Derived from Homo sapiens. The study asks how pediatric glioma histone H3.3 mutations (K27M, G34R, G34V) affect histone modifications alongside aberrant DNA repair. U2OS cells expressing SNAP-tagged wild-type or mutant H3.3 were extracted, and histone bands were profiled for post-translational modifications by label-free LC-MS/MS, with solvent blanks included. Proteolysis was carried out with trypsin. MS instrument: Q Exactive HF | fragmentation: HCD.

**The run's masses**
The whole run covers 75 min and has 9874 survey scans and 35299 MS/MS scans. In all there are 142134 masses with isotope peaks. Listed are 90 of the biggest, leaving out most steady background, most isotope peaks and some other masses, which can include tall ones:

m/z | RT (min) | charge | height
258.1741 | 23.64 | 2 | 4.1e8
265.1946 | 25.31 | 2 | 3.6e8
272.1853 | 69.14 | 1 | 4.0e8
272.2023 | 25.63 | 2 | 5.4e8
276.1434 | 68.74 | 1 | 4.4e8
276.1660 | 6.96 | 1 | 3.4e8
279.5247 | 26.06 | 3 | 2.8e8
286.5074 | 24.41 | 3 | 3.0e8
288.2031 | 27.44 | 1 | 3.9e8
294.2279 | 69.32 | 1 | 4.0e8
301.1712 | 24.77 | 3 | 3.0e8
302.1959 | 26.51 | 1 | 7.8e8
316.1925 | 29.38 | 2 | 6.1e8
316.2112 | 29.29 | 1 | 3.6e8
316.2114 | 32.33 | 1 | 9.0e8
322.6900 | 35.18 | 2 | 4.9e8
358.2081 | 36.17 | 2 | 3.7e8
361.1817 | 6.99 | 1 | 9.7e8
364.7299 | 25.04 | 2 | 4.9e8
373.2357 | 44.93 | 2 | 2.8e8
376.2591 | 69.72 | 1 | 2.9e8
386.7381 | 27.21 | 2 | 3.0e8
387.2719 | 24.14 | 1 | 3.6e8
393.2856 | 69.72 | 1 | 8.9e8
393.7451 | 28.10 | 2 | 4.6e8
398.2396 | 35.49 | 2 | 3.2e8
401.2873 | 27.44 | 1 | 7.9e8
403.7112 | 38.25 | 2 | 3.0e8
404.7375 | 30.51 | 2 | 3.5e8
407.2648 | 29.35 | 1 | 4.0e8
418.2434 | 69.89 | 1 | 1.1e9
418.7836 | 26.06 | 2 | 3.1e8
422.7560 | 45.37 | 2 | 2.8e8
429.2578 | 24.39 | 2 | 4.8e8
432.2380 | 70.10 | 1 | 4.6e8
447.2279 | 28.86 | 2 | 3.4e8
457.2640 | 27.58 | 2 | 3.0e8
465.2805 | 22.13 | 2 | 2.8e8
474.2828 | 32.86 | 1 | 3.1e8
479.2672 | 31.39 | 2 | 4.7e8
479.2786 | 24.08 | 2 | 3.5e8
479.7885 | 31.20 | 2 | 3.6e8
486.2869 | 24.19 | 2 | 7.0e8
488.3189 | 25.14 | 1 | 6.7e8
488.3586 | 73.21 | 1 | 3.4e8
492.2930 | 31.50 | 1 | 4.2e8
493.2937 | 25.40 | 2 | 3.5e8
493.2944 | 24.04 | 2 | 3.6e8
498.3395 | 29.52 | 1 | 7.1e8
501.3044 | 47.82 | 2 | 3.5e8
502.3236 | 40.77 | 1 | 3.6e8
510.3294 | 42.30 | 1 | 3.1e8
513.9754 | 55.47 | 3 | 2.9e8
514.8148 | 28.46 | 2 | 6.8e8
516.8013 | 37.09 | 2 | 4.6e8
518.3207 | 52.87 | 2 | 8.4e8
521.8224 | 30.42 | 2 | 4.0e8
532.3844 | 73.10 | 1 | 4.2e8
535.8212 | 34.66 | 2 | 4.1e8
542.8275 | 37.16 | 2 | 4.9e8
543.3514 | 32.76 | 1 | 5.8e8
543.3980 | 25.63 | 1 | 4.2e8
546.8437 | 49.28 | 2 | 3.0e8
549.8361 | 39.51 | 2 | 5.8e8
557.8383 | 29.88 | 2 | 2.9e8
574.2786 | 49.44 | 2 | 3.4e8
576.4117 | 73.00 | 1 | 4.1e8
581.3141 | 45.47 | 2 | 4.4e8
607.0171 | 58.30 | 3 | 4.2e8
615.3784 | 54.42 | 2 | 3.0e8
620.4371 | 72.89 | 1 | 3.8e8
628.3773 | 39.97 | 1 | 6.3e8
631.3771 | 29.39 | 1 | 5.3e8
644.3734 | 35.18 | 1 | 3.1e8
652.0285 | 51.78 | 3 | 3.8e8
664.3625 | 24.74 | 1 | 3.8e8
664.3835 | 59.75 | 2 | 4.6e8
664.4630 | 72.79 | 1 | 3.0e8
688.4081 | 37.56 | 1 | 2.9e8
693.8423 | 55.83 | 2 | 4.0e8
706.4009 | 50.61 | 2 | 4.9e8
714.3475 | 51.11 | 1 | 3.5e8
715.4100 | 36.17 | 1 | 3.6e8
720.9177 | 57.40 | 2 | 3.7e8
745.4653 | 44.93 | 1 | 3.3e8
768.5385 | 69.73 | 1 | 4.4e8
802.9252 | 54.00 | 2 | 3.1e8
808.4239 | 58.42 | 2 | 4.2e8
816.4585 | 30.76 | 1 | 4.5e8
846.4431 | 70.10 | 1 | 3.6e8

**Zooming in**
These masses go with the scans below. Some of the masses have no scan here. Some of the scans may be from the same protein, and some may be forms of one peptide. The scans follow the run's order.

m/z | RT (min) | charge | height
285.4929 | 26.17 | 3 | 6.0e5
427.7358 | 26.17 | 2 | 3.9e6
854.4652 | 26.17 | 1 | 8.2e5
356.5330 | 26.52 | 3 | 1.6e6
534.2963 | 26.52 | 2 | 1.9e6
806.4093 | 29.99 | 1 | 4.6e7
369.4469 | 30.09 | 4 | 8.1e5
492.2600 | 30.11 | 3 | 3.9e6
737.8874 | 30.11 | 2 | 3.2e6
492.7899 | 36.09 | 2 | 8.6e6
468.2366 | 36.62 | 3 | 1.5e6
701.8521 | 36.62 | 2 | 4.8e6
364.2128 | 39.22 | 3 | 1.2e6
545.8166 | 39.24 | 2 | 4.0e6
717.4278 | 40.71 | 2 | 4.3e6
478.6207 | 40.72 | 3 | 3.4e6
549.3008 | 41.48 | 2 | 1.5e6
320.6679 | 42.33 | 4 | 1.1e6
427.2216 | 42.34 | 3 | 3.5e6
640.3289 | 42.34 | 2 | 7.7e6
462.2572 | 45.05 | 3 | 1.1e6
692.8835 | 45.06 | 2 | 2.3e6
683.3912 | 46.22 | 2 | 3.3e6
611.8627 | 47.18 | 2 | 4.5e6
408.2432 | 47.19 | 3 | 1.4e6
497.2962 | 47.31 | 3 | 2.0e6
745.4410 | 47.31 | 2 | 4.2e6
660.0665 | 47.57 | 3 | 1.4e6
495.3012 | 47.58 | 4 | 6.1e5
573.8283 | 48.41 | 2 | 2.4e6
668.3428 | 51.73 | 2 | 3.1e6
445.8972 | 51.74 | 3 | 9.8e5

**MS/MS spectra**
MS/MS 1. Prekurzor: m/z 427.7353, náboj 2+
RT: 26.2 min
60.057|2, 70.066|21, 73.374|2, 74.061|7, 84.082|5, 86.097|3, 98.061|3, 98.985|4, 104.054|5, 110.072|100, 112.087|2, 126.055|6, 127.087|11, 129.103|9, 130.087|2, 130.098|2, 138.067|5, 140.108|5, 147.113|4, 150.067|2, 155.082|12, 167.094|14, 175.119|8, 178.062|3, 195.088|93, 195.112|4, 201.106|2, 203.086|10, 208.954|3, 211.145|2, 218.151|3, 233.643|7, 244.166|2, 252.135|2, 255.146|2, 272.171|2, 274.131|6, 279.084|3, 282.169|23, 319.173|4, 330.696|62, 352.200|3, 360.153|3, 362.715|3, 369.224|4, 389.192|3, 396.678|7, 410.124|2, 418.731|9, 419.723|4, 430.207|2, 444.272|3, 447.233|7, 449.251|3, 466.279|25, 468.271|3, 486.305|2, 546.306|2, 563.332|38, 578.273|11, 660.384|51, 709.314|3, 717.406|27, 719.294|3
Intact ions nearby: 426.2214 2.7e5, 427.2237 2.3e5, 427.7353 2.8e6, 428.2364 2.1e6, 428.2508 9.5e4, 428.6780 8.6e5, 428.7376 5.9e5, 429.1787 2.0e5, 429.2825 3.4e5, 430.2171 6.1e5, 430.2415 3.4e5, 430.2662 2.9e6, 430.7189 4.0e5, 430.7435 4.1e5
Candidate: HGPPPPPR - very high
Protein: RNA binding motif protein, X-linked-like-1 (RBMXL1, Q96E39)
Fragment annotation: 70.07 is imm(P), 110.07 is imm(H), 112.09 is imm(R-NH3), 127.09 is internal-GP-CO, 155.08 is internal-GP, 167.09 is a2, 175.12 is y1, 195.09 is b2, 195.11 is internal-PP, 233.64 is y4++, 252.14 is internal-GPP, 255.15 is y2-NH3, 272.17 is y2, 274.13 is b3-H2O, 282.17 is y5++, 330.70 is y6++, 352.20 is y3-NH3, 369.22 is y3, 389.19 is b4, 418.73 is parent-H2O++, 449.25 is y4-NH3, 466.28 is y4, 546.31 is y5-NH3, 563.33 is y5, 660.38 is y6, 717.41 is y7

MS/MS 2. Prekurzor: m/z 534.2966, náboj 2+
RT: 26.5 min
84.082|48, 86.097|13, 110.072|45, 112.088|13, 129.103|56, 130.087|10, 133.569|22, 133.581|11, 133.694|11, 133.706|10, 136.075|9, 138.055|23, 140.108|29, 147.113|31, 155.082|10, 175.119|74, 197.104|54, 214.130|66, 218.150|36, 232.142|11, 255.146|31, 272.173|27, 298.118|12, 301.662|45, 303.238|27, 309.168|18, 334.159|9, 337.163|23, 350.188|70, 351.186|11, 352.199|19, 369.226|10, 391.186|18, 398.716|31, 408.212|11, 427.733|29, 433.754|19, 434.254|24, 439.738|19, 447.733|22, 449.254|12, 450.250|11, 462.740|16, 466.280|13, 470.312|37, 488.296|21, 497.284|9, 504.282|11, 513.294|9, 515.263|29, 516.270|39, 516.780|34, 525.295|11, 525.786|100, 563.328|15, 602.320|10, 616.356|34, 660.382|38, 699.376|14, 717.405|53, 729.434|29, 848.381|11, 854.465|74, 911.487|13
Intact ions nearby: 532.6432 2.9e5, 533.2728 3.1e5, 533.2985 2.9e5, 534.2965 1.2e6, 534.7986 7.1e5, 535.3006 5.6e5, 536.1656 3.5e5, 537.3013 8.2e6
Relative to scan 1, this peptide measures about 213.12 Da heavier. Recurring here: that scan's y1, y2, y3, y4, y5, y6 and y7. Shifted by that mass: that scan's b2 to 408.21 (b4 here), b4 to 602.32 (b6 here).
Candidate: GRHGPPPPPR - very high
Protein: RNA binding motif protein, X-linked-like-1 (RBMXL1, Q96E39)
Fragment annotation: 110.07 is imm(H), 112.09 is imm(R-NH3), 155.08 is internal-GP, 175.12 is y1, 197.10 is b2-NH3, 214.13 is b2, 255.15 is y2-NH3, 272.17 is y2, 301.66 is b6++, 334.16 is b3-NH3, 350.19 is b7++, 351.19 is b3, 352.20 is y3-NH3, 369.23 is y3, 391.19 is b4-NH3, 398.72 is b8++, 408.21 is b4, 427.73 is y8++, 449.25 is y4-NH3, 466.28 is y4, 525.30 is parent-H2O++, 525.79 is parent-NH3++, 563.33 is y5, 602.32 is b6, 660.38 is y6, 699.38 is b7, 717.41 is y7, 854.47 is y8

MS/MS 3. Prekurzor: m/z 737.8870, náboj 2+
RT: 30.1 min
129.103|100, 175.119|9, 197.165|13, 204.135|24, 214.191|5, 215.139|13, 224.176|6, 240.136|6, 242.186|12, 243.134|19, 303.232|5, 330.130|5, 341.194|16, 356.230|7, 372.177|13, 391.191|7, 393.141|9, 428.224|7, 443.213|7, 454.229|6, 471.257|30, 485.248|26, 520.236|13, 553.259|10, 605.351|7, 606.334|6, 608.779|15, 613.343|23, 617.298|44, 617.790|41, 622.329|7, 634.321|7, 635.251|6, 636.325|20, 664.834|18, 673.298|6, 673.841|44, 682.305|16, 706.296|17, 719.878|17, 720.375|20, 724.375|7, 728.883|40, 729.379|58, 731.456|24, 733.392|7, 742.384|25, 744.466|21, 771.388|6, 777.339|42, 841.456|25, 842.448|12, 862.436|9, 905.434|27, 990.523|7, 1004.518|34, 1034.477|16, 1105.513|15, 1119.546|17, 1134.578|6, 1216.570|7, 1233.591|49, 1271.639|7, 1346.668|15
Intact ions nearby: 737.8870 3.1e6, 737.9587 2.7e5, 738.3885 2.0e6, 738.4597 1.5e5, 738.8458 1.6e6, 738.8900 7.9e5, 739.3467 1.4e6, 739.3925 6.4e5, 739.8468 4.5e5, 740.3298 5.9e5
Candidate: KINDYVEKGSHGK - very high
Protein: Alpha-1-antiproteinase (SERPINA1, P34955, Bos taurus), a common contaminant
Fragment annotation: 129.10 is y1-H2O, 204.14 is y2, 214.19 is a2, 224.18 is b2-H2O, 242.19 is b2, 341.19 is y3, 356.23 is b3, 393.14 is internal-NDY, 428.22 is y4, 454.23 is b4-NH3, 471.26 is b4, 485.25 is y5, 608.78 is y11-NH3++, 613.34 is y6, 617.30 is y11++, 634.32 is b5, 636.33 is b11++, 664.83 is b12++, 673.84 is y12++, 724.38 is y7-H2O, 728.88 is parent-H2O++, 729.38 is parent-NH3++, 733.39 is b6, 742.38 is y7, 841.46 is y8, 862.44 is b7, 990.52 is b8, 1004.52 is y9, 1119.55 is y10, 1134.58 is b10, 1216.57 is y11-NH3, 1233.59 is y11, 1271.64 is b11, 1346.67 is y12
Likely also present: LEEAEKAADESER/2 at m/z 738.84, with 175.12 is y1, 243.13 is b2, 372.18 is b3, 443.21 is b4, 520.24 is y4, 771.39 is b7, 777.34 is y7, 905.43 is y8, 1034.48 is y9, 1105.51 is y10

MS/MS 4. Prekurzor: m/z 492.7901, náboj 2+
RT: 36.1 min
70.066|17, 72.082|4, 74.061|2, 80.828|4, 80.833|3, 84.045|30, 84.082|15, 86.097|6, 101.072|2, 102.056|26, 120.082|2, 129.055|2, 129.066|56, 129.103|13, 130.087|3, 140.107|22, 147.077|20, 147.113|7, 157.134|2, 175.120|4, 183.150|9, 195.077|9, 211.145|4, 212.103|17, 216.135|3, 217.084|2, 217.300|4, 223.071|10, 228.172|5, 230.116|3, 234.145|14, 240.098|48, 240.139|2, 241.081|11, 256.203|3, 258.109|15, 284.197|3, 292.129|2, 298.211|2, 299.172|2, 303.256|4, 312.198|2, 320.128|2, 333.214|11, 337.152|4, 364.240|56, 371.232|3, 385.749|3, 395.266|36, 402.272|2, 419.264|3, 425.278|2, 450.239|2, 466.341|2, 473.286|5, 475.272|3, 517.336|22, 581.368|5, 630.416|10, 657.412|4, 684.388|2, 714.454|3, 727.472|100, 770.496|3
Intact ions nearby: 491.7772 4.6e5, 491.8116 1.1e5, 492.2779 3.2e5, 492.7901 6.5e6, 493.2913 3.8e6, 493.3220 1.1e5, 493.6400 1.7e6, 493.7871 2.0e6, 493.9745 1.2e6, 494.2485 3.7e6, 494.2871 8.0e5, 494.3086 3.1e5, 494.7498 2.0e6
Candidate: EQPLK[+56.0262]VSK - high
Protein: Alpha-1-antiproteinase (SERPINA1, P34955, Bos taurus), a common contaminant
Fragment annotation: 70.07 is imm(P), 72.08 is imm(V), 84.05 is imm(E-H2O), 84.08 is imm(K-NH3), 86.10 is imm(L/I), 101.07 is imm(Q), 102.06 is a1, 129.10 is y1-H2O, 130.09 is y1-NH3, 147.11 is y1, 183.15 is internal-PL-CO, 211.15 is internal-PL, 216.14 is y2-H2O, 230.12 is a2, 234.15 is y2, 240.10 is b2-H2O, 241.08 is b2-NH3, 256.20 is internal-K[+56.0262]V-CO, 258.11 is b2, 284.20 is internal-K[+56.0262]V, 298.21 is internal-LK[+56.0262], 333.21 is y3, 337.15 is b3-H2O, 364.24 is y6++, 371.23 is internal-K[+56.0262]VS, 395.27 is internal-PLK[+56.0262], 419.26 is y7-H2O++, 450.24 is b4-H2O, 517.34 is y4, 581.37 is internal-PLK[+56.0262]VS, 630.42 is y5, 727.47 is y6

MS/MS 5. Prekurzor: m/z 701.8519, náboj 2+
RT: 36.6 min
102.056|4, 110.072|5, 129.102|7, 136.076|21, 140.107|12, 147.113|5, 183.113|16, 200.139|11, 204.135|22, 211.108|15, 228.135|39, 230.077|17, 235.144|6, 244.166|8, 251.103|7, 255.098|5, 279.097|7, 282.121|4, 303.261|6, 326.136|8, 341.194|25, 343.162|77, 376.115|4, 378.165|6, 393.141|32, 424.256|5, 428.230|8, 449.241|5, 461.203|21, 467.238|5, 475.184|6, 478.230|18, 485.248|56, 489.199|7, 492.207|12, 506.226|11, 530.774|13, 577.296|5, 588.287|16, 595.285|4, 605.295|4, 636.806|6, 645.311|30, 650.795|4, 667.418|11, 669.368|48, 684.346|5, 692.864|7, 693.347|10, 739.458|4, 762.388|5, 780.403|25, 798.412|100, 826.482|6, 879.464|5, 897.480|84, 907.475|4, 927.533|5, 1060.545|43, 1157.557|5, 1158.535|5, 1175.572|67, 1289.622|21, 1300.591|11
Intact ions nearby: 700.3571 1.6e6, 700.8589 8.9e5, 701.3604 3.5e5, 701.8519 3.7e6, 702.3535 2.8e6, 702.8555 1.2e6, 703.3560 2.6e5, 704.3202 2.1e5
Compared with scan 3, the neutral mass is about 72.07 Da lighter. Recurring here: scan 3's y2, y3, y4 and y5.
Candidate: INDYVEK[+56.0262]GSHGK - high
Protein: Alpha-1-antiproteinase (SERPINA1, P34955, Bos taurus), a common contaminant
Fragment annotation: 102.06 is imm(E), 110.07 is imm(H), 129.10 is y1-H2O, 136.08 is imm(Y), 147.11 is y1, 200.14 is a2, 204.14 is y2, 211.11 is b2-NH3, 228.14 is b2, 230.08 is internal-ND, 251.10 is internal-DY-CO, 279.10 is internal-DY, 282.12 is internal-GSH, 326.14 is b3-NH3, 341.19 is y3, 343.16 is b3, 378.17 is internal-DYV, 393.14 is internal-NDY, 428.23 is y4, 449.24 is y8++, 467.24 is y5-H2O, 478.23 is a4, 485.25 is y5, 489.20 is b4-NH3, 492.21 is internal-NDYV, 506.23 is b4, 530.77 is y9++, 577.30 is a5, 588.29 is y10++, 605.30 is b5, 645.31 is y11++, 669.37 is y6, 780.40 is y7-H2O, 798.41 is y7, 879.46 is y8-H2O, 897.48 is y8, 1060.55 is y9, 1157.56 is y10-H2O, 1158.54 is y10-NH3, 1175.57 is y10, 1289.62 is y11

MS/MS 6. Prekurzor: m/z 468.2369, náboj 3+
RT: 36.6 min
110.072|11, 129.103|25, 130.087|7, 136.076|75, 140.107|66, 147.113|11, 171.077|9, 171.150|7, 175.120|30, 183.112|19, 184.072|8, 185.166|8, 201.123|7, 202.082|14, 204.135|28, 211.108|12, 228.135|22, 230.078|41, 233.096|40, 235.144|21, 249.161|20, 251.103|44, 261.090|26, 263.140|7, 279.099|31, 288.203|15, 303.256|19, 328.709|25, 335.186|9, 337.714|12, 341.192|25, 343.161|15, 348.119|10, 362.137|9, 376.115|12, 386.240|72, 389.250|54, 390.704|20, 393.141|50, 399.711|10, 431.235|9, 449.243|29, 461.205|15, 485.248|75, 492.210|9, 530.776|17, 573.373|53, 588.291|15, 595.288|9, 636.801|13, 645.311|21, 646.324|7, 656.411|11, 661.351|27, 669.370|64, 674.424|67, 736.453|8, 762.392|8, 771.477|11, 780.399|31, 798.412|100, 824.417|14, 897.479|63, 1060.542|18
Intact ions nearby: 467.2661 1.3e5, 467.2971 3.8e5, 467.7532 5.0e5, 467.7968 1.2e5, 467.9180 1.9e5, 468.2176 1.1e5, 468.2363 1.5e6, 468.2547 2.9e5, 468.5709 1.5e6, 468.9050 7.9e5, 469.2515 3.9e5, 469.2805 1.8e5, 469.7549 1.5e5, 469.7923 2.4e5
The same neutral mass as scan 5, at another charge and at about the same time. The peaks in common include that scan's y6, y7, y8, y8++, y9, y9++, y10++ and y11++.
Candidate: INDYVEK[+56.0262]GSHGK - high
Protein: Alpha-1-antiproteinase (SERPINA1, P34955, Bos taurus), a common contaminant
Fragment annotation: 110.07 is imm(H), 129.10 is y1-H2O, 130.09 is y1-NH3, 136.08 is imm(Y), 147.11 is y1, 202.08 is internal-ND-CO, 204.14 is y2, 211.11 is b2-NH3, 228.14 is b2, 230.08 is internal-ND, 235.14 is internal-YV-CO, 251.10 is internal-DY-CO, 263.14 is internal-YV, 279.10 is internal-DY, 335.19 is y6++, 341.19 is y3, 343.16 is b3, 390.70 is y7-H2O++, 393.14 is internal-NDY, 399.71 is y7++, 449.24 is y8++, 485.25 is y5, 492.21 is internal-NDYV, 530.78 is y9++, 588.29 is y10++, 636.80 is y11-NH3++, 645.31 is y11++, 669.37 is y6, 780.40 is y7-H2O, 798.41 is y7, 897.48 is y8, 1060.54 is y9

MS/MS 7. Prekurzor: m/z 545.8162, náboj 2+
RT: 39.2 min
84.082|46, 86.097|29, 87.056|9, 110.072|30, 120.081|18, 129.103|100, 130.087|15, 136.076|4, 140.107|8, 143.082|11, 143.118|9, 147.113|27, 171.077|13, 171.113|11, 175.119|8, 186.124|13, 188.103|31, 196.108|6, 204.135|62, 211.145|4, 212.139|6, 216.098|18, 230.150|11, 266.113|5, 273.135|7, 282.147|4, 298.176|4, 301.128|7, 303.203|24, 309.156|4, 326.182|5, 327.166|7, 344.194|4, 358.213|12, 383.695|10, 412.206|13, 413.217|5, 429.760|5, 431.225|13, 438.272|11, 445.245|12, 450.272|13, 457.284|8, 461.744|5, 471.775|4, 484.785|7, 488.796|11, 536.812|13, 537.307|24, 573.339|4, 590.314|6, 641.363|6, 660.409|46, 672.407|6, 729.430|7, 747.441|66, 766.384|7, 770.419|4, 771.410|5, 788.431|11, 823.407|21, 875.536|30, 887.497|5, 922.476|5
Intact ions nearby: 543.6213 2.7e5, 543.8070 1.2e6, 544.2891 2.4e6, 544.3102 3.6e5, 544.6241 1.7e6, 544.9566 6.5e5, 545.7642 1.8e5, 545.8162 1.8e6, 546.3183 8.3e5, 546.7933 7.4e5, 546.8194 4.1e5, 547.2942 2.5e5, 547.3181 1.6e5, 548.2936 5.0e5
Candidate: NTKSPLFVGK - very high
Protein: Alpha-1-antiproteinase (SERPINA1, P34955, Bos taurus), a common contaminant
Fragment annotation: 84.08 is imm(K-NH3), 86.10 is imm(L/I), 87.06 is a1, 120.08 is imm(F), 129.10 is y1-H2O, 130.09 is y1-NH3, 147.11 is y1, 186.12 is y2-H2O, 188.10 is a2, 204.14 is y2, 211.15 is internal-PL, 212.14 is internal-TK-H2O, 216.10 is b2, 230.15 is internal-TK, 298.18 is internal-SPL, 303.20 is y3, 326.18 is b3-H2O, 327.17 is b3-NH3, 344.19 is b3, 358.21 is internal-PLF, 413.22 is b4-H2O, 429.76 is y8-NH3++, 431.23 is b4, 438.27 is y8++, 445.25 is internal-SPLF, 450.27 is y4, 457.28 is internal-PLFV, 488.80 is y9++, 536.81 is parent-H2O++, 537.31 is parent-NH3++, 641.36 is b6, 660.41 is y6, 729.43 is y7-H2O, 747.44 is y7, 770.42 is b7-H2O, 771.41 is b7-NH3, 788.43 is b7, 875.54 is y8, 887.50 is b8

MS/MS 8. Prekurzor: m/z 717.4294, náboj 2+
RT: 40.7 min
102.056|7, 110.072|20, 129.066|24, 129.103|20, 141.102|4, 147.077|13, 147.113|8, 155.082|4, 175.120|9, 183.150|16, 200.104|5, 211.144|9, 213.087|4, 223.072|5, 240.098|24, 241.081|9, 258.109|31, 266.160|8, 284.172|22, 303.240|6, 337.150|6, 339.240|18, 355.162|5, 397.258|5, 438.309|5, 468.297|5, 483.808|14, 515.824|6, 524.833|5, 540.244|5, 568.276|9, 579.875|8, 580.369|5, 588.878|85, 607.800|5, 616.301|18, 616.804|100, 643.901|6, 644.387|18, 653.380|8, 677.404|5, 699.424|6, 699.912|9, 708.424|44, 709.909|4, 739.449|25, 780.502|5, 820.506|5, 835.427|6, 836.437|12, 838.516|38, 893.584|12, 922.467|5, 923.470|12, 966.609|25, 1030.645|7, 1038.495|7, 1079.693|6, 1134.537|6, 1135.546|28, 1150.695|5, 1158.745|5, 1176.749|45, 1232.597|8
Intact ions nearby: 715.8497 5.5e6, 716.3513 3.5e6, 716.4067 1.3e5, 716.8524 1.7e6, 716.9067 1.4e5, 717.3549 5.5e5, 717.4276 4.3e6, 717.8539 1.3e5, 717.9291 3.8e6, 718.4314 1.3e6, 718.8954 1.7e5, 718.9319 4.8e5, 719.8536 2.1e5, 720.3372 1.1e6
Relative to scan 4, the neutral mass is about 449.28 Da heavier. Recurring here: that scan's b2 and y1. Shifted by that mass, divided by the ion's charge: scan 4's y4 to 966.61 (y8 here), y5 to 1079.69 (y9 here), y6 to 1176.75 (y10 here), y6++ to 588.88 (y10++ here).
Candidate: EQPLKVSK[+56.0262]ALHK - high
Protein: Alpha-1-antiproteinase (SERPINA1, P34955, Bos taurus), a common contaminant
Fragment annotation: 102.06 is a1, 110.07 is imm(H), 129.10 is y1-H2O, 147.11 is y1, 183.15 is internal-PL-CO, 211.14 is internal-PL, 240.10 is b2-H2O, 241.08 is b2-NH3, 258.11 is b2, 266.16 is y2-H2O, 284.17 is y2, 337.15 is b3-H2O, 339.24 is internal-PLK, 355.16 is b3, 397.26 is y3, 438.31 is internal-PLKV, 468.30 is y4, 483.81 is y8++, 579.88 is y10-H2O++, 580.37 is y10-NH3++, 588.88 is y10++, 643.90 is y11-H2O++, 677.40 is b6-H2O, 708.42 is parent-H2O++, 739.45 is y6, 820.51 is y7-H2O, 838.52 is y7, 966.61 is y8, 1079.69 is y9, 1150.70 is b10, 1158.75 is y10-H2O, 1176.75 is y10

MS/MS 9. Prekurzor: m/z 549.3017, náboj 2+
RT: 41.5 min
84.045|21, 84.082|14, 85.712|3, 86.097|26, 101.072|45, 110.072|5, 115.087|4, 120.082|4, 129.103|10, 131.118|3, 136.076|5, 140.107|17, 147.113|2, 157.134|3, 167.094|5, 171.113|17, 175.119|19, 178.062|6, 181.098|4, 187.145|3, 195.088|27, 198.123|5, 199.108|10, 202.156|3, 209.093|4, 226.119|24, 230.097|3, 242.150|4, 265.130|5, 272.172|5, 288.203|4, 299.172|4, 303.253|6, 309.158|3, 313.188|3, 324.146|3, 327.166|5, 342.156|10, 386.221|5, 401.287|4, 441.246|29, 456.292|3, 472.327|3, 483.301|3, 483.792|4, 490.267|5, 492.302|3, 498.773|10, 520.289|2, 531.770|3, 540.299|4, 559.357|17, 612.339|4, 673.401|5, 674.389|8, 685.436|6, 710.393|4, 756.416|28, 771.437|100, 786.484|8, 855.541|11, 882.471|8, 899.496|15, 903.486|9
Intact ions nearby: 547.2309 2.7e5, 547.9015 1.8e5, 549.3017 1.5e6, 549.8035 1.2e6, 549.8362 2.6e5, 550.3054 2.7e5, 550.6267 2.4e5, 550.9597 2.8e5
Candidate: TPQPDSALIR - very high
Protein: Protoporphyrinogen oxidase (PPOX, P50336)
Fragment annotation: 84.05 is imm(Q-NH3), 86.10 is imm(L/I), 101.07 is imm(Q), 171.11 is a2, 175.12 is y1, 181.10 is b2-H2O, 198.12 is internal-PQ-CO, 199.11 is b2, 226.12 is internal-PQ, 288.20 is y2, 299.17 is a3, 309.16 is b3-H2O, 327.17 is b3, 386.22 is y7++, 401.29 is y3, 441.25 is y8-H2O++, 472.33 is y4, 490.27 is y9-NH3++, 498.77 is y9++, 540.30 is parent-H2O++, 559.36 is y5, 674.39 is y6, 771.44 is y7, 882.47 is y8-NH3, 899.50 is y8

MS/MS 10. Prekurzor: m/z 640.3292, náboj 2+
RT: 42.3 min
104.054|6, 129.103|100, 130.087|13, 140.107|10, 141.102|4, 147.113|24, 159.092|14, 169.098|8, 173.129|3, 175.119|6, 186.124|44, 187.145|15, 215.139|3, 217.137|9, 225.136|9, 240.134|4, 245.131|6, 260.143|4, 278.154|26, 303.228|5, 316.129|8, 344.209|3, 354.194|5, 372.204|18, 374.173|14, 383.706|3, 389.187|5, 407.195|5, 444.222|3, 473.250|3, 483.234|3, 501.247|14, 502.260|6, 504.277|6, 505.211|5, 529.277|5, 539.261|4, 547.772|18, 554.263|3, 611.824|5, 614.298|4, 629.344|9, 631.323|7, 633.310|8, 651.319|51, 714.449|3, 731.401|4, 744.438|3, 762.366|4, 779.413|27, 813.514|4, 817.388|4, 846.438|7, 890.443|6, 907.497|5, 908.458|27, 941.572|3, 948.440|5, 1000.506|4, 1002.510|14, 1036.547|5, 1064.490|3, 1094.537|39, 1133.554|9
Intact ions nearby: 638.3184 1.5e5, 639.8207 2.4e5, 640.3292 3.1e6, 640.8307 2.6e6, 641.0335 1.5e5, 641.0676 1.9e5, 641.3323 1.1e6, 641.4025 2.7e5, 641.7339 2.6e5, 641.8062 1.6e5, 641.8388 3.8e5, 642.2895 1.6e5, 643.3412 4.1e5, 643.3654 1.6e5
Candidate: GKWEKPFEMK - very high
Protein: Alpha-1-antiproteinase (SERPINA1, P34955, Bos taurus), a common contaminant
Fragment annotation: 104.05 is imm(M), 129.10 is y1-H2O, 130.09 is y1-NH3, 147.11 is y1, 159.09 is imm(W), 169.10 is b2-NH3, 186.12 is b2, 245.13 is internal-PF, 260.14 is y2-H2O, 278.15 is y2, 316.13 is internal-WE, 344.21 is a3, 354.19 is b3-H2O, 372.20 is b3, 374.17 is internal-PFE, 389.19 is y3-H2O, 407.20 is y3, 473.25 is a4, 483.23 is b4-H2O, 501.25 is b4, 505.21 is internal-PFEM, 539.26 is y8-NH3++, 547.77 is y8++, 554.26 is y4, 611.82 is y9++, 629.34 is b5, 631.32 is parent-H2O++, 633.31 is y5-H2O, 651.32 is y5, 779.41 is y6, 890.44 is y7-H2O, 908.46 is y7, 1002.51 is b8, 1094.54 is y8, 1133.55 is b9

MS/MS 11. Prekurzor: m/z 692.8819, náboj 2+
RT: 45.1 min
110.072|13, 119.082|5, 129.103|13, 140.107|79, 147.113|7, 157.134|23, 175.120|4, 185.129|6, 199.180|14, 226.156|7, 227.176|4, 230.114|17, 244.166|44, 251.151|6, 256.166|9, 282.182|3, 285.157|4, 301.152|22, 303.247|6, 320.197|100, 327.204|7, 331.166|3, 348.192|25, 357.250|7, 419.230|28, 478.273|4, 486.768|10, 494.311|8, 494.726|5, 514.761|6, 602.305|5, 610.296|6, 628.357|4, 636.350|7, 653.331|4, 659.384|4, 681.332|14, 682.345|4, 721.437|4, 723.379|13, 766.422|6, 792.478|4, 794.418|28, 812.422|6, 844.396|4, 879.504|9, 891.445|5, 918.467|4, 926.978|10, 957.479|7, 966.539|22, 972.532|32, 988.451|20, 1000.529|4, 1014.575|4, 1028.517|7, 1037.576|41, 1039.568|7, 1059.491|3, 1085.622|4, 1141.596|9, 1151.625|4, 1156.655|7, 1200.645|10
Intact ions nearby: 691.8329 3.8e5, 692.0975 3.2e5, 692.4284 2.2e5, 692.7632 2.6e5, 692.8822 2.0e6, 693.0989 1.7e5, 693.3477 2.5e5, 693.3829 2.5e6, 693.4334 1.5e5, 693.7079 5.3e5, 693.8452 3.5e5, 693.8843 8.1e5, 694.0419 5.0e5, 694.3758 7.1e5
Candidate: K[+56.0262]YASSANLHLPK - high
Protein: Alpha-1-antiproteinase (SERPINA1, P34955, Bos taurus), a common contaminant
Fragment annotation: 110.07 is imm(H), 129.10 is y1-H2O, 147.11 is y1, 157.13 is a1, 226.16 is y2-H2O, 244.17 is y2, 251.15 is internal-LH, 320.20 is a2, 331.17 is b2-NH3, 348.19 is b2, 357.25 is y3, 419.23 is b3, 494.31 is y4, 514.76 is b9++, 721.44 is y6, 792.48 is y7, 879.50 is y8, 966.54 is y9, 1000.53 is a9, 1028.52 is b9, 1037.58 is y10, 1141.60 is b10, 1200.65 is y11

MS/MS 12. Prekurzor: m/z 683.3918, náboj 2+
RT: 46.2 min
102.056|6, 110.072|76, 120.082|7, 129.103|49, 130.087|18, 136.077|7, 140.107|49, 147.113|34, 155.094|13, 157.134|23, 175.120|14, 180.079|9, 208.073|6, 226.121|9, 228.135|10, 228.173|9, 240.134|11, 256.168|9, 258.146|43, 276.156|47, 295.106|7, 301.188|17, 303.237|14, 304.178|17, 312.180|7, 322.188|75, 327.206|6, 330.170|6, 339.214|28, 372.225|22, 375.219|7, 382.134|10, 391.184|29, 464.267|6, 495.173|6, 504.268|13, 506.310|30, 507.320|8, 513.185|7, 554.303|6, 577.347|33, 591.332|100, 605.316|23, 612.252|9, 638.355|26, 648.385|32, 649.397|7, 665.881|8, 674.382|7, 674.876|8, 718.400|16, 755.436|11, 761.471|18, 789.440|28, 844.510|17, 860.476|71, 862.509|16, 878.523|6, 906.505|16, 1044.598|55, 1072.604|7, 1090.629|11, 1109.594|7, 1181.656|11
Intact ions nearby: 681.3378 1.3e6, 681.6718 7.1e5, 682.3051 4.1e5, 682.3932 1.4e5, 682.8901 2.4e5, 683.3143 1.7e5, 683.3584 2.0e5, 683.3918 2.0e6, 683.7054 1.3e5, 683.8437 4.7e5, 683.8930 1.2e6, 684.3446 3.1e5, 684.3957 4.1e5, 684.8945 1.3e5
Candidate: ALHK[+56.0262]AALTIDEK - high
Protein: Alpha-1-antiproteinase (SERPINA1, P34955, Bos taurus), a common contaminant
Fragment annotation: 102.06 is imm(E), 110.07 is imm(H), 129.10 is y1-H2O, 130.09 is y1-NH3, 147.11 is y1, 157.13 is a2, 228.17 is internal-K[+56.0262]A-CO, 256.17 is internal-K[+56.0262]A, 258.15 is y2-H2O, 276.16 is y2, 304.18 is b3-H2O, 322.19 is b3, 327.21 is internal-K[+56.0262]AA, 391.18 is y3, 464.27 is internal-HK[+56.0262]AA, 504.27 is y4, 506.31 is b4, 577.35 is b5, 591.33 is y10++, 605.32 is y5, 648.39 is b6, 674.38 is parent-H2O++, 674.88 is parent-NH3++, 718.40 is y6, 761.47 is b7, 789.44 is y7, 844.51 is b8-H2O, 860.48 is y8, 1044.60 is y9, 1090.63 is b10, 1181.66 is y10

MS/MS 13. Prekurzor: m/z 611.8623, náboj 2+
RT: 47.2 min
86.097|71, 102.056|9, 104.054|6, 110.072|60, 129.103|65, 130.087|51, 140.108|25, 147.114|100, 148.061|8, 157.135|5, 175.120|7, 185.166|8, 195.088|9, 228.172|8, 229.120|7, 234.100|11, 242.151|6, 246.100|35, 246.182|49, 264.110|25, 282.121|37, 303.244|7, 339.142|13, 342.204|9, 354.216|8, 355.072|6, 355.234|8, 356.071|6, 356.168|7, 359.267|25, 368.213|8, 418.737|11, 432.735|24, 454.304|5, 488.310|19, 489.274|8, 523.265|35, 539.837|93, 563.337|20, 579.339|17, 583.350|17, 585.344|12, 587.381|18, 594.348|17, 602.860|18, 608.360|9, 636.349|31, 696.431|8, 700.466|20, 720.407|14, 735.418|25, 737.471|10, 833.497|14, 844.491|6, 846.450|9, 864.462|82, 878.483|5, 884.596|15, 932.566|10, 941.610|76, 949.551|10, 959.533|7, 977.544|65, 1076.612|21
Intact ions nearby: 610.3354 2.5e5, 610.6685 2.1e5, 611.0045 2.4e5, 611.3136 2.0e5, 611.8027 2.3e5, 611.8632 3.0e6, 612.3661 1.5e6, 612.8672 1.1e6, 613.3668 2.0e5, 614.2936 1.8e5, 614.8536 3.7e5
Candidate: GSHGK[+56.0262]IVELVK - high
Protein: Alpha-1-antiproteinase (SERPINA1, P34955, Bos taurus), a common contaminant
Fragment annotation: 86.10 is imm(L/I), 102.06 is imm(E), 110.07 is imm(H), 129.10 is y1-H2O, 130.09 is y1-NH3, 147.11 is y1, 195.09 is internal-HG, 228.17 is y2-H2O, 229.12 is internal-VE, 242.15 is internal-GK[+56.0262], 246.18 is y2, 264.11 is b3-H2O, 282.12 is b3, 339.14 is b4, 342.20 is internal-IVE, 355.23 is internal-GK[+56.0262]I, 359.27 is y3, 368.21 is b7++, 432.74 is b8++, 454.30 is internal-GK[+56.0262]IV, 488.31 is y4, 489.27 is b9++, 523.27 is b5, 539.84 is y9++, 583.35 is y10++, 587.38 is y5, 602.86 is parent-H2O++, 636.35 is b6, 700.47 is y6, 735.42 is b7, 846.45 is b8-H2O, 864.46 is b8, 941.61 is y8, 949.55 is a9, 959.53 is b9-H2O, 977.54 is b9, 1076.61 is b10

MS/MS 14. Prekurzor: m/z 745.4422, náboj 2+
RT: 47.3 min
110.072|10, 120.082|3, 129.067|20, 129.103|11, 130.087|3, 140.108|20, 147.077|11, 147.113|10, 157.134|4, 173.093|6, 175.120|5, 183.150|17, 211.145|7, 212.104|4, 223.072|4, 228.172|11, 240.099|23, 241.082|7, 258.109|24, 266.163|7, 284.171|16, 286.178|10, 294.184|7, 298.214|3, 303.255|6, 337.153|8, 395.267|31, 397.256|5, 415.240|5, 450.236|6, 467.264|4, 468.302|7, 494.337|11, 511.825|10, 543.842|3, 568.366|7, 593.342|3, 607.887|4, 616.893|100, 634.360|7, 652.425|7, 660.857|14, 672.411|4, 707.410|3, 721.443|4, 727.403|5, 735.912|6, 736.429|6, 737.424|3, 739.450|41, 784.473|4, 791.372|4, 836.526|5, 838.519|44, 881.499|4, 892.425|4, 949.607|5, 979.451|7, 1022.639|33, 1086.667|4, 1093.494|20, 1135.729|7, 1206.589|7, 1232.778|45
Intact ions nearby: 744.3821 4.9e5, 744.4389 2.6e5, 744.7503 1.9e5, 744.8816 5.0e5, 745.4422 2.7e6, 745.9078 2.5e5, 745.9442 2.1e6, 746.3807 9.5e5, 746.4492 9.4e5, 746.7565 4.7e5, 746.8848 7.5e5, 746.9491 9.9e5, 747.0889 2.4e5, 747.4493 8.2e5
Relative to scan 8, the neutral mass is about 56.03 Da heavier. Shared peaks include that scan's b2, y1, y2, y3, y6 and y7. Shifted by that mass, divided by the ion's charge: scan 8's y8 to 1022.64, y8++ to 511.83, y9 to 1135.73, y10 to 1232.78, y10++ to 616.89.
Candidate: EQPLK[+56.0262]VSK[+56.0262]ALHK - high
Protein: Alpha-1-antiproteinase (SERPINA1, P34955, Bos taurus), a common contaminant
Fragment annotation: 110.07 is imm(H), 129.10 is y1-H2O, 130.09 is y1-NH3, 147.11 is y1, 183.15 is internal-PL-CO, 211.15 is internal-PL, 240.10 is b2-H2O, 241.08 is b2-NH3, 258.11 is b2, 266.16 is y2-H2O, 284.17 is y2, 298.21 is internal-LK[+56.0262], 337.15 is b3-H2O, 395.27 is internal-PLK[+56.0262], 397.26 is y3, 450.24 is b4-H2O, 494.34 is internal-PLK[+56.0262]V, 511.83 is y8++, 568.37 is y9++, 607.89 is y10-H2O++, 616.89 is y10++, 634.36 is b5-H2O, 672.41 is y11-NH3++, 721.44 is y6-H2O, 739.45 is y6, 838.52 is y7, 1022.64 is y8, 1135.73 is y9, 1232.78 is y10

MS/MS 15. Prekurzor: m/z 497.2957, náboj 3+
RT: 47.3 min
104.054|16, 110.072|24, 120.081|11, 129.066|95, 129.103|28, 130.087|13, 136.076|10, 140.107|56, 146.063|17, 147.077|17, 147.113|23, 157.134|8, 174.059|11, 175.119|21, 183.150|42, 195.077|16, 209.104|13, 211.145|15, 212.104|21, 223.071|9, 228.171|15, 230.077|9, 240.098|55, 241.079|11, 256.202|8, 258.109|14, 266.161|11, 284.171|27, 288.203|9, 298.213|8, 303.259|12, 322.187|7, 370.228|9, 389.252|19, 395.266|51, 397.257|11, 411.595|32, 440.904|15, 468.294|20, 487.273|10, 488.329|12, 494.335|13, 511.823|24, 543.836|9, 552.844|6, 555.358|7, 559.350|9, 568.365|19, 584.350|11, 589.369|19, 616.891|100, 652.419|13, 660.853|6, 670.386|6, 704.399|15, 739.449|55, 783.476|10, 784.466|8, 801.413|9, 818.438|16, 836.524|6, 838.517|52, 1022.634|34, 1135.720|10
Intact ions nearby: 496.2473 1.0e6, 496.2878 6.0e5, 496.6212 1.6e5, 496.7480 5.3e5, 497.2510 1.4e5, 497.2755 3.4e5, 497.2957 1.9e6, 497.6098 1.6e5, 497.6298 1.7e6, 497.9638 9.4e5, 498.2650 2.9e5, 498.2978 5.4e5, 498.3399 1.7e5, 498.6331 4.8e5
The same neutral mass as scan 14, in a different charge state and at about the same time. The peaks in common include scan 14's y3, y6, y7, y8, y8++, y9, y9++ and y10++.
Candidate: EQPLK[+56.0262]VSK[+56.0262]ALHK - high
Protein: Alpha-1-antiproteinase (SERPINA1, P34955, Bos taurus), a common contaminant
Fragment annotation: 110.07 is imm(H), 129.10 is y1-H2O, 130.09 is y1-NH3, 147.11 is y1, 183.15 is internal-PL-CO, 211.15 is internal-PL, 240.10 is b2-H2O, 241.08 is b2-NH3, 258.11 is b2, 266.16 is y2-H2O, 284.17 is y2, 298.21 is internal-LK[+56.0262], 322.19 is internal-ALH, 370.23 is y6++, 395.27 is internal-PLK[+56.0262], 397.26 is y3, 411.60 is y10+++, 468.29 is y4, 494.34 is internal-PLK[+56.0262]V, 511.82 is y8++, 568.37 is y9++, 616.89 is y10++, 652.42 is y5, 739.45 is y6, 838.52 is y7, 1022.63 is y8, 1135.72 is y9

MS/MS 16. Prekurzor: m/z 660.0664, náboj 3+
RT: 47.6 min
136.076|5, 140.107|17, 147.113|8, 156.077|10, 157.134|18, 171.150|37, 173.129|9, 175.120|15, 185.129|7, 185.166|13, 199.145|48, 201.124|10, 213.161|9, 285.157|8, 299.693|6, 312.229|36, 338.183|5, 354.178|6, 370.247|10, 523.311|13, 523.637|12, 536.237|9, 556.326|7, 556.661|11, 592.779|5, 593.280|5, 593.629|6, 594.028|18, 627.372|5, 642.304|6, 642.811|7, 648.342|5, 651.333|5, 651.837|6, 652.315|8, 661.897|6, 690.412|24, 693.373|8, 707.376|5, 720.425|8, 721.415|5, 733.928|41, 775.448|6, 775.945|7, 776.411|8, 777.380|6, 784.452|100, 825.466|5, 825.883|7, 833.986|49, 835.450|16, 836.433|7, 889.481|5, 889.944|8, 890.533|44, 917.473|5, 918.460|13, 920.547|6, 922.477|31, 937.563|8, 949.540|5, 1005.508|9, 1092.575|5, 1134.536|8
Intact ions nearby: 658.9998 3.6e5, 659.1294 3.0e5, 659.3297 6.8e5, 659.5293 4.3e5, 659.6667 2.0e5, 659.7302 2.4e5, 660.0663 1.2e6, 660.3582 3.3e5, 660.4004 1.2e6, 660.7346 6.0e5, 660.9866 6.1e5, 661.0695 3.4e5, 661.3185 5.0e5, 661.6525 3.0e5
Candidate: VVLVTSGGTKVPLEARPVR - very high
Protein: Phosphopantothenate--cysteine ligase (PPCS, Q9HAB8)
Fragment annotation: 171.15 is a2, 173.13 is internal-VT-CO, 175.12 is y1, 185.17 is internal-VL-CO, 199.15 is b2, 201.12 is internal-VT, 213.16 is internal-VL, 299.69 is y5++, 312.23 is b3, 556.33 is y16+++, 556.66 is y16+++ isotope, 661.90 is y12++, 690.41 is y13++, 733.93 is y14++, 775.45 is y15-H2O++, 775.95 is y15-NH3++, 784.45 is y15++, 825.47 is y16-NH3++, 833.99 is y16++, 890.53 is y17++, 937.56 is y8

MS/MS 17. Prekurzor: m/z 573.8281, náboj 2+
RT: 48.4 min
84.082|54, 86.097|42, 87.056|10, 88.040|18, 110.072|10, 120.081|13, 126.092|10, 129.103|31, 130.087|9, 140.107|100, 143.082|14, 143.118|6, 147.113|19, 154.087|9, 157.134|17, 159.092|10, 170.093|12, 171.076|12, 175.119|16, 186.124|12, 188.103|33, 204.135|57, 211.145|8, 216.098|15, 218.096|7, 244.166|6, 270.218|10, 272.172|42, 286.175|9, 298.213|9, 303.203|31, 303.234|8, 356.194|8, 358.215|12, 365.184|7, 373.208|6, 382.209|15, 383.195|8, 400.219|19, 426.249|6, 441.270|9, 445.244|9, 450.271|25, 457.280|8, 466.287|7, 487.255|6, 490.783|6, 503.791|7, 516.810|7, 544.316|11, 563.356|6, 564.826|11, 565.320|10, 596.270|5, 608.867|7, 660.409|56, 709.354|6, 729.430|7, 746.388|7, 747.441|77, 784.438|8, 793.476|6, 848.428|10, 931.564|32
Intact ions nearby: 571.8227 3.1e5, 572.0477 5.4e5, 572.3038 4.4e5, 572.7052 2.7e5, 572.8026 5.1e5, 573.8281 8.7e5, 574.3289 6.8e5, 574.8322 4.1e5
Against scan 7, this peptide measures about 56.02 Da heavier. Recurring here: scan 7's b2, y1, y2, y3, y4, y6 and y7. Moved by the same mass, divided by the ion's charge: that scan's b3 to 400.22, b4 to 487.26, y8 to 931.56, y8++ to 466.29, y9++ to 516.81.
Candidate: NTK[+56.0262]SPLFVGK - high
Protein: Alpha-1-antiproteinase (SERPINA1, P34955, Bos taurus), a common contaminant
Fragment annotation: 84.08 is imm(K-NH3), 86.10 is imm(L/I), 87.06 is a1, 120.08 is imm(F), 129.10 is y1-H2O, 130.09 is y1-NH3, 147.11 is y1, 186.12 is y2-H2O, 188.10 is a2, 204.14 is y2, 211.15 is internal-PL, 216.10 is b2, 286.18 is y3-NH3, 303.20 is y3, 358.22 is internal-PLF, 373.21 is internal-TK[+56.0262]S, 382.21 is b3-H2O, 383.20 is b3-NH3, 400.22 is b3, 445.24 is internal-SPLF, 450.27 is y4, 457.28 is y8-H2O++, 466.29 is y8++, 487.26 is b4, 516.81 is y9++, 563.36 is y5, 564.83 is parent-H2O++, 565.32 is parent-NH3++, 660.41 is y6, 729.43 is y7-H2O, 747.44 is y7, 931.56 is y8

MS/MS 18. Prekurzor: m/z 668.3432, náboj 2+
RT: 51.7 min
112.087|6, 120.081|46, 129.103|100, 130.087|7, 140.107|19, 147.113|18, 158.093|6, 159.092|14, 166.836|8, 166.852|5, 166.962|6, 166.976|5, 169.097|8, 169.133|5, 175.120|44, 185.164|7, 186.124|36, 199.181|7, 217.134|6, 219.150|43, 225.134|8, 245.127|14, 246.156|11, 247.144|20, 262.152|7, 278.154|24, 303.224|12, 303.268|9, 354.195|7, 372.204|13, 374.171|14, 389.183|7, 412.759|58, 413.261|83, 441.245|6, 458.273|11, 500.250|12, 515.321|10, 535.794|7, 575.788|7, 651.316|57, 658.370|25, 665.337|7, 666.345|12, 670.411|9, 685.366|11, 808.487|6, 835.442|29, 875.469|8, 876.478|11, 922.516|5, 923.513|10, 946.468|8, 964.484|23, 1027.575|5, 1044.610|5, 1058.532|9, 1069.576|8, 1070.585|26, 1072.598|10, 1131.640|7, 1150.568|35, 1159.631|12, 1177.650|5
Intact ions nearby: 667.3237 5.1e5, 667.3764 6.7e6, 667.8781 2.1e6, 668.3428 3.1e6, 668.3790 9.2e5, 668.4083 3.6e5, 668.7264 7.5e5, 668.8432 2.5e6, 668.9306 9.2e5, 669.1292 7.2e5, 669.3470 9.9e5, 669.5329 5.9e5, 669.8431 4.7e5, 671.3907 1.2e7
Against scan 10, this peptide measures about 56.03 Da heavier. Shared peaks include scan 10's b2, b3, y1, y2 and y5. Moved by the same mass: scan 10's b5 to 685.37, b8 to 1058.53, y6 to 835.44, y7 to 964.48, y8 to 1150.57.
Candidate: GKWEK[+56.0262]PFEMK - high
Protein: Alpha-1-antiproteinase (SERPINA1, P34955, Bos taurus), a common contaminant
Fragment annotation: 120.08 is imm(F), 129.10 is y1-H2O, 130.09 is y1-NH3, 147.11 is y1, 159.09 is imm(W), 169.10 is b2-NH3, 186.12 is b2, 278.15 is y2, 354.20 is b3-H2O, 372.20 is b3, 374.17 is internal-PFE, 389.18 is y3-H2O, 500.25 is internal-WEK[+56.0262], 575.79 is y8++, 651.32 is y5, 685.37 is b5, 835.44 is y6, 946.47 is y7-H2O, 964.48 is y7, 1058.53 is b8, 1150.57 is y8

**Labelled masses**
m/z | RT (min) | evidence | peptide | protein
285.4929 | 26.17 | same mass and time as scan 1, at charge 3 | HGPPPPPR | RBMXL1
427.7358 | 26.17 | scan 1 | HGPPPPPR | RBMXL1
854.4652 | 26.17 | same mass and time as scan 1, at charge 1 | HGPPPPPR | RBMXL1
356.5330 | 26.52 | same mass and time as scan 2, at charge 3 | GRHGPPPPPR | RBMXL1
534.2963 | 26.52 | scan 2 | GRHGPPPPPR | RBMXL1
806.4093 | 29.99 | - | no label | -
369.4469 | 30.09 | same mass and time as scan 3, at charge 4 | KINDYVEKGSHGK | SERPINA1 of Bos taurus, a contaminant
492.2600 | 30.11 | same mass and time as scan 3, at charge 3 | KINDYVEKGSHGK | SERPINA1 of Bos taurus, a contaminant
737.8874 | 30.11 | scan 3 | KINDYVEKGSHGK | SERPINA1 of Bos taurus, a contaminant
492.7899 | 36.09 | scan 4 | EQPLK[+56.0262]VSK | SERPINA1 of Bos taurus, a contaminant
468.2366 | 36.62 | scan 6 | INDYVEK[+56.0262]GSHGK | SERPINA1 of Bos taurus, a contaminant
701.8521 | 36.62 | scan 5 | INDYVEK[+56.0262]GSHGK | SERPINA1 of Bos taurus, a contaminant
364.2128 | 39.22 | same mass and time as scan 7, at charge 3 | NTKSPLFVGK | SERPINA1 of Bos taurus, a contaminant
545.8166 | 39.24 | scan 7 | NTKSPLFVGK | SERPINA1 of Bos taurus, a contaminant
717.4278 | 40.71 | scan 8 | EQPLKVSK[+56.0262]ALHK | SERPINA1 of Bos taurus, a contaminant
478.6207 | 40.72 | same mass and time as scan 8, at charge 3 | EQPLKVSK[+56.0262]ALHK | SERPINA1 of Bos taurus, a contaminant
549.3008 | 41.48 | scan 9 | TPQPDSALIR | PPOX
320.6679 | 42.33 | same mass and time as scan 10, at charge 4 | GKWEKPFEMK | SERPINA1 of Bos taurus, a contaminant
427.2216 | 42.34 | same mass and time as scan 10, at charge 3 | GKWEKPFEMK | SERPINA1 of Bos taurus, a contaminant
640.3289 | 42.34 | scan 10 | GKWEKPFEMK | SERPINA1 of Bos taurus, a contaminant
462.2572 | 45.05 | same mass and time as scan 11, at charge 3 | K[+56.0262]YASSANLHLPK | SERPINA1 of Bos taurus, a contaminant
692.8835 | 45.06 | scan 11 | K[+56.0262]YASSANLHLPK | SERPINA1 of Bos taurus, a contaminant
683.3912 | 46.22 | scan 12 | ALHK[+56.0262]AALTIDEK | SERPINA1 of Bos taurus, a contaminant
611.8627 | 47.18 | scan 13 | GSHGK[+56.0262]IVELVK | SERPINA1 of Bos taurus, a contaminant
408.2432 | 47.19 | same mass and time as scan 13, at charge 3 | GSHGK[+56.0262]IVELVK | SERPINA1 of Bos taurus, a contaminant
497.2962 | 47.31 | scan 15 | EQPLK[+56.0262]VSK[+56.0262]ALHK | SERPINA1 of Bos taurus, a contaminant
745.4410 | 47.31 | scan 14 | EQPLK[+56.0262]VSK[+56.0262]ALHK | SERPINA1 of Bos taurus, a contaminant
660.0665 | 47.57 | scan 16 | VVLVTSGGTKVPLEARPVR | PPCS
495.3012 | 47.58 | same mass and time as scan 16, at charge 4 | VVLVTSGGTKVPLEARPVR | PPCS
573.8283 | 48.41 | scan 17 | NTK[+56.0262]SPLFVGK | SERPINA1 of Bos taurus, a contaminant
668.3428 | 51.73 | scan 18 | GKWEK[+56.0262]PFEMK | SERPINA1 of Bos taurus, a contaminant
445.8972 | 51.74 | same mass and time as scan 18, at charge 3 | GKWEK[+56.0262]PFEMK | SERPINA1 of Bos taurus, a contaminant

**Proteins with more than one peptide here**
- Scans 1 and 2: 2 peptides of RNA binding motif protein, X-linked-like-1 (RBMXL1, Q96E39). These scans cover residues 92-101 of its 390 residues.
- Scans 3, 4, 5, 6, 7, 8, 10, 11, 12, 13, 14, 15, 17 and 18: 9 peptides of Alpha-1-antiproteinase (SERPINA1, P34955, Bos taurus), a common contaminant. These scans cover residues 178-196, 214-223, 301-312, 346-365 and 400-409 of its 416 residues.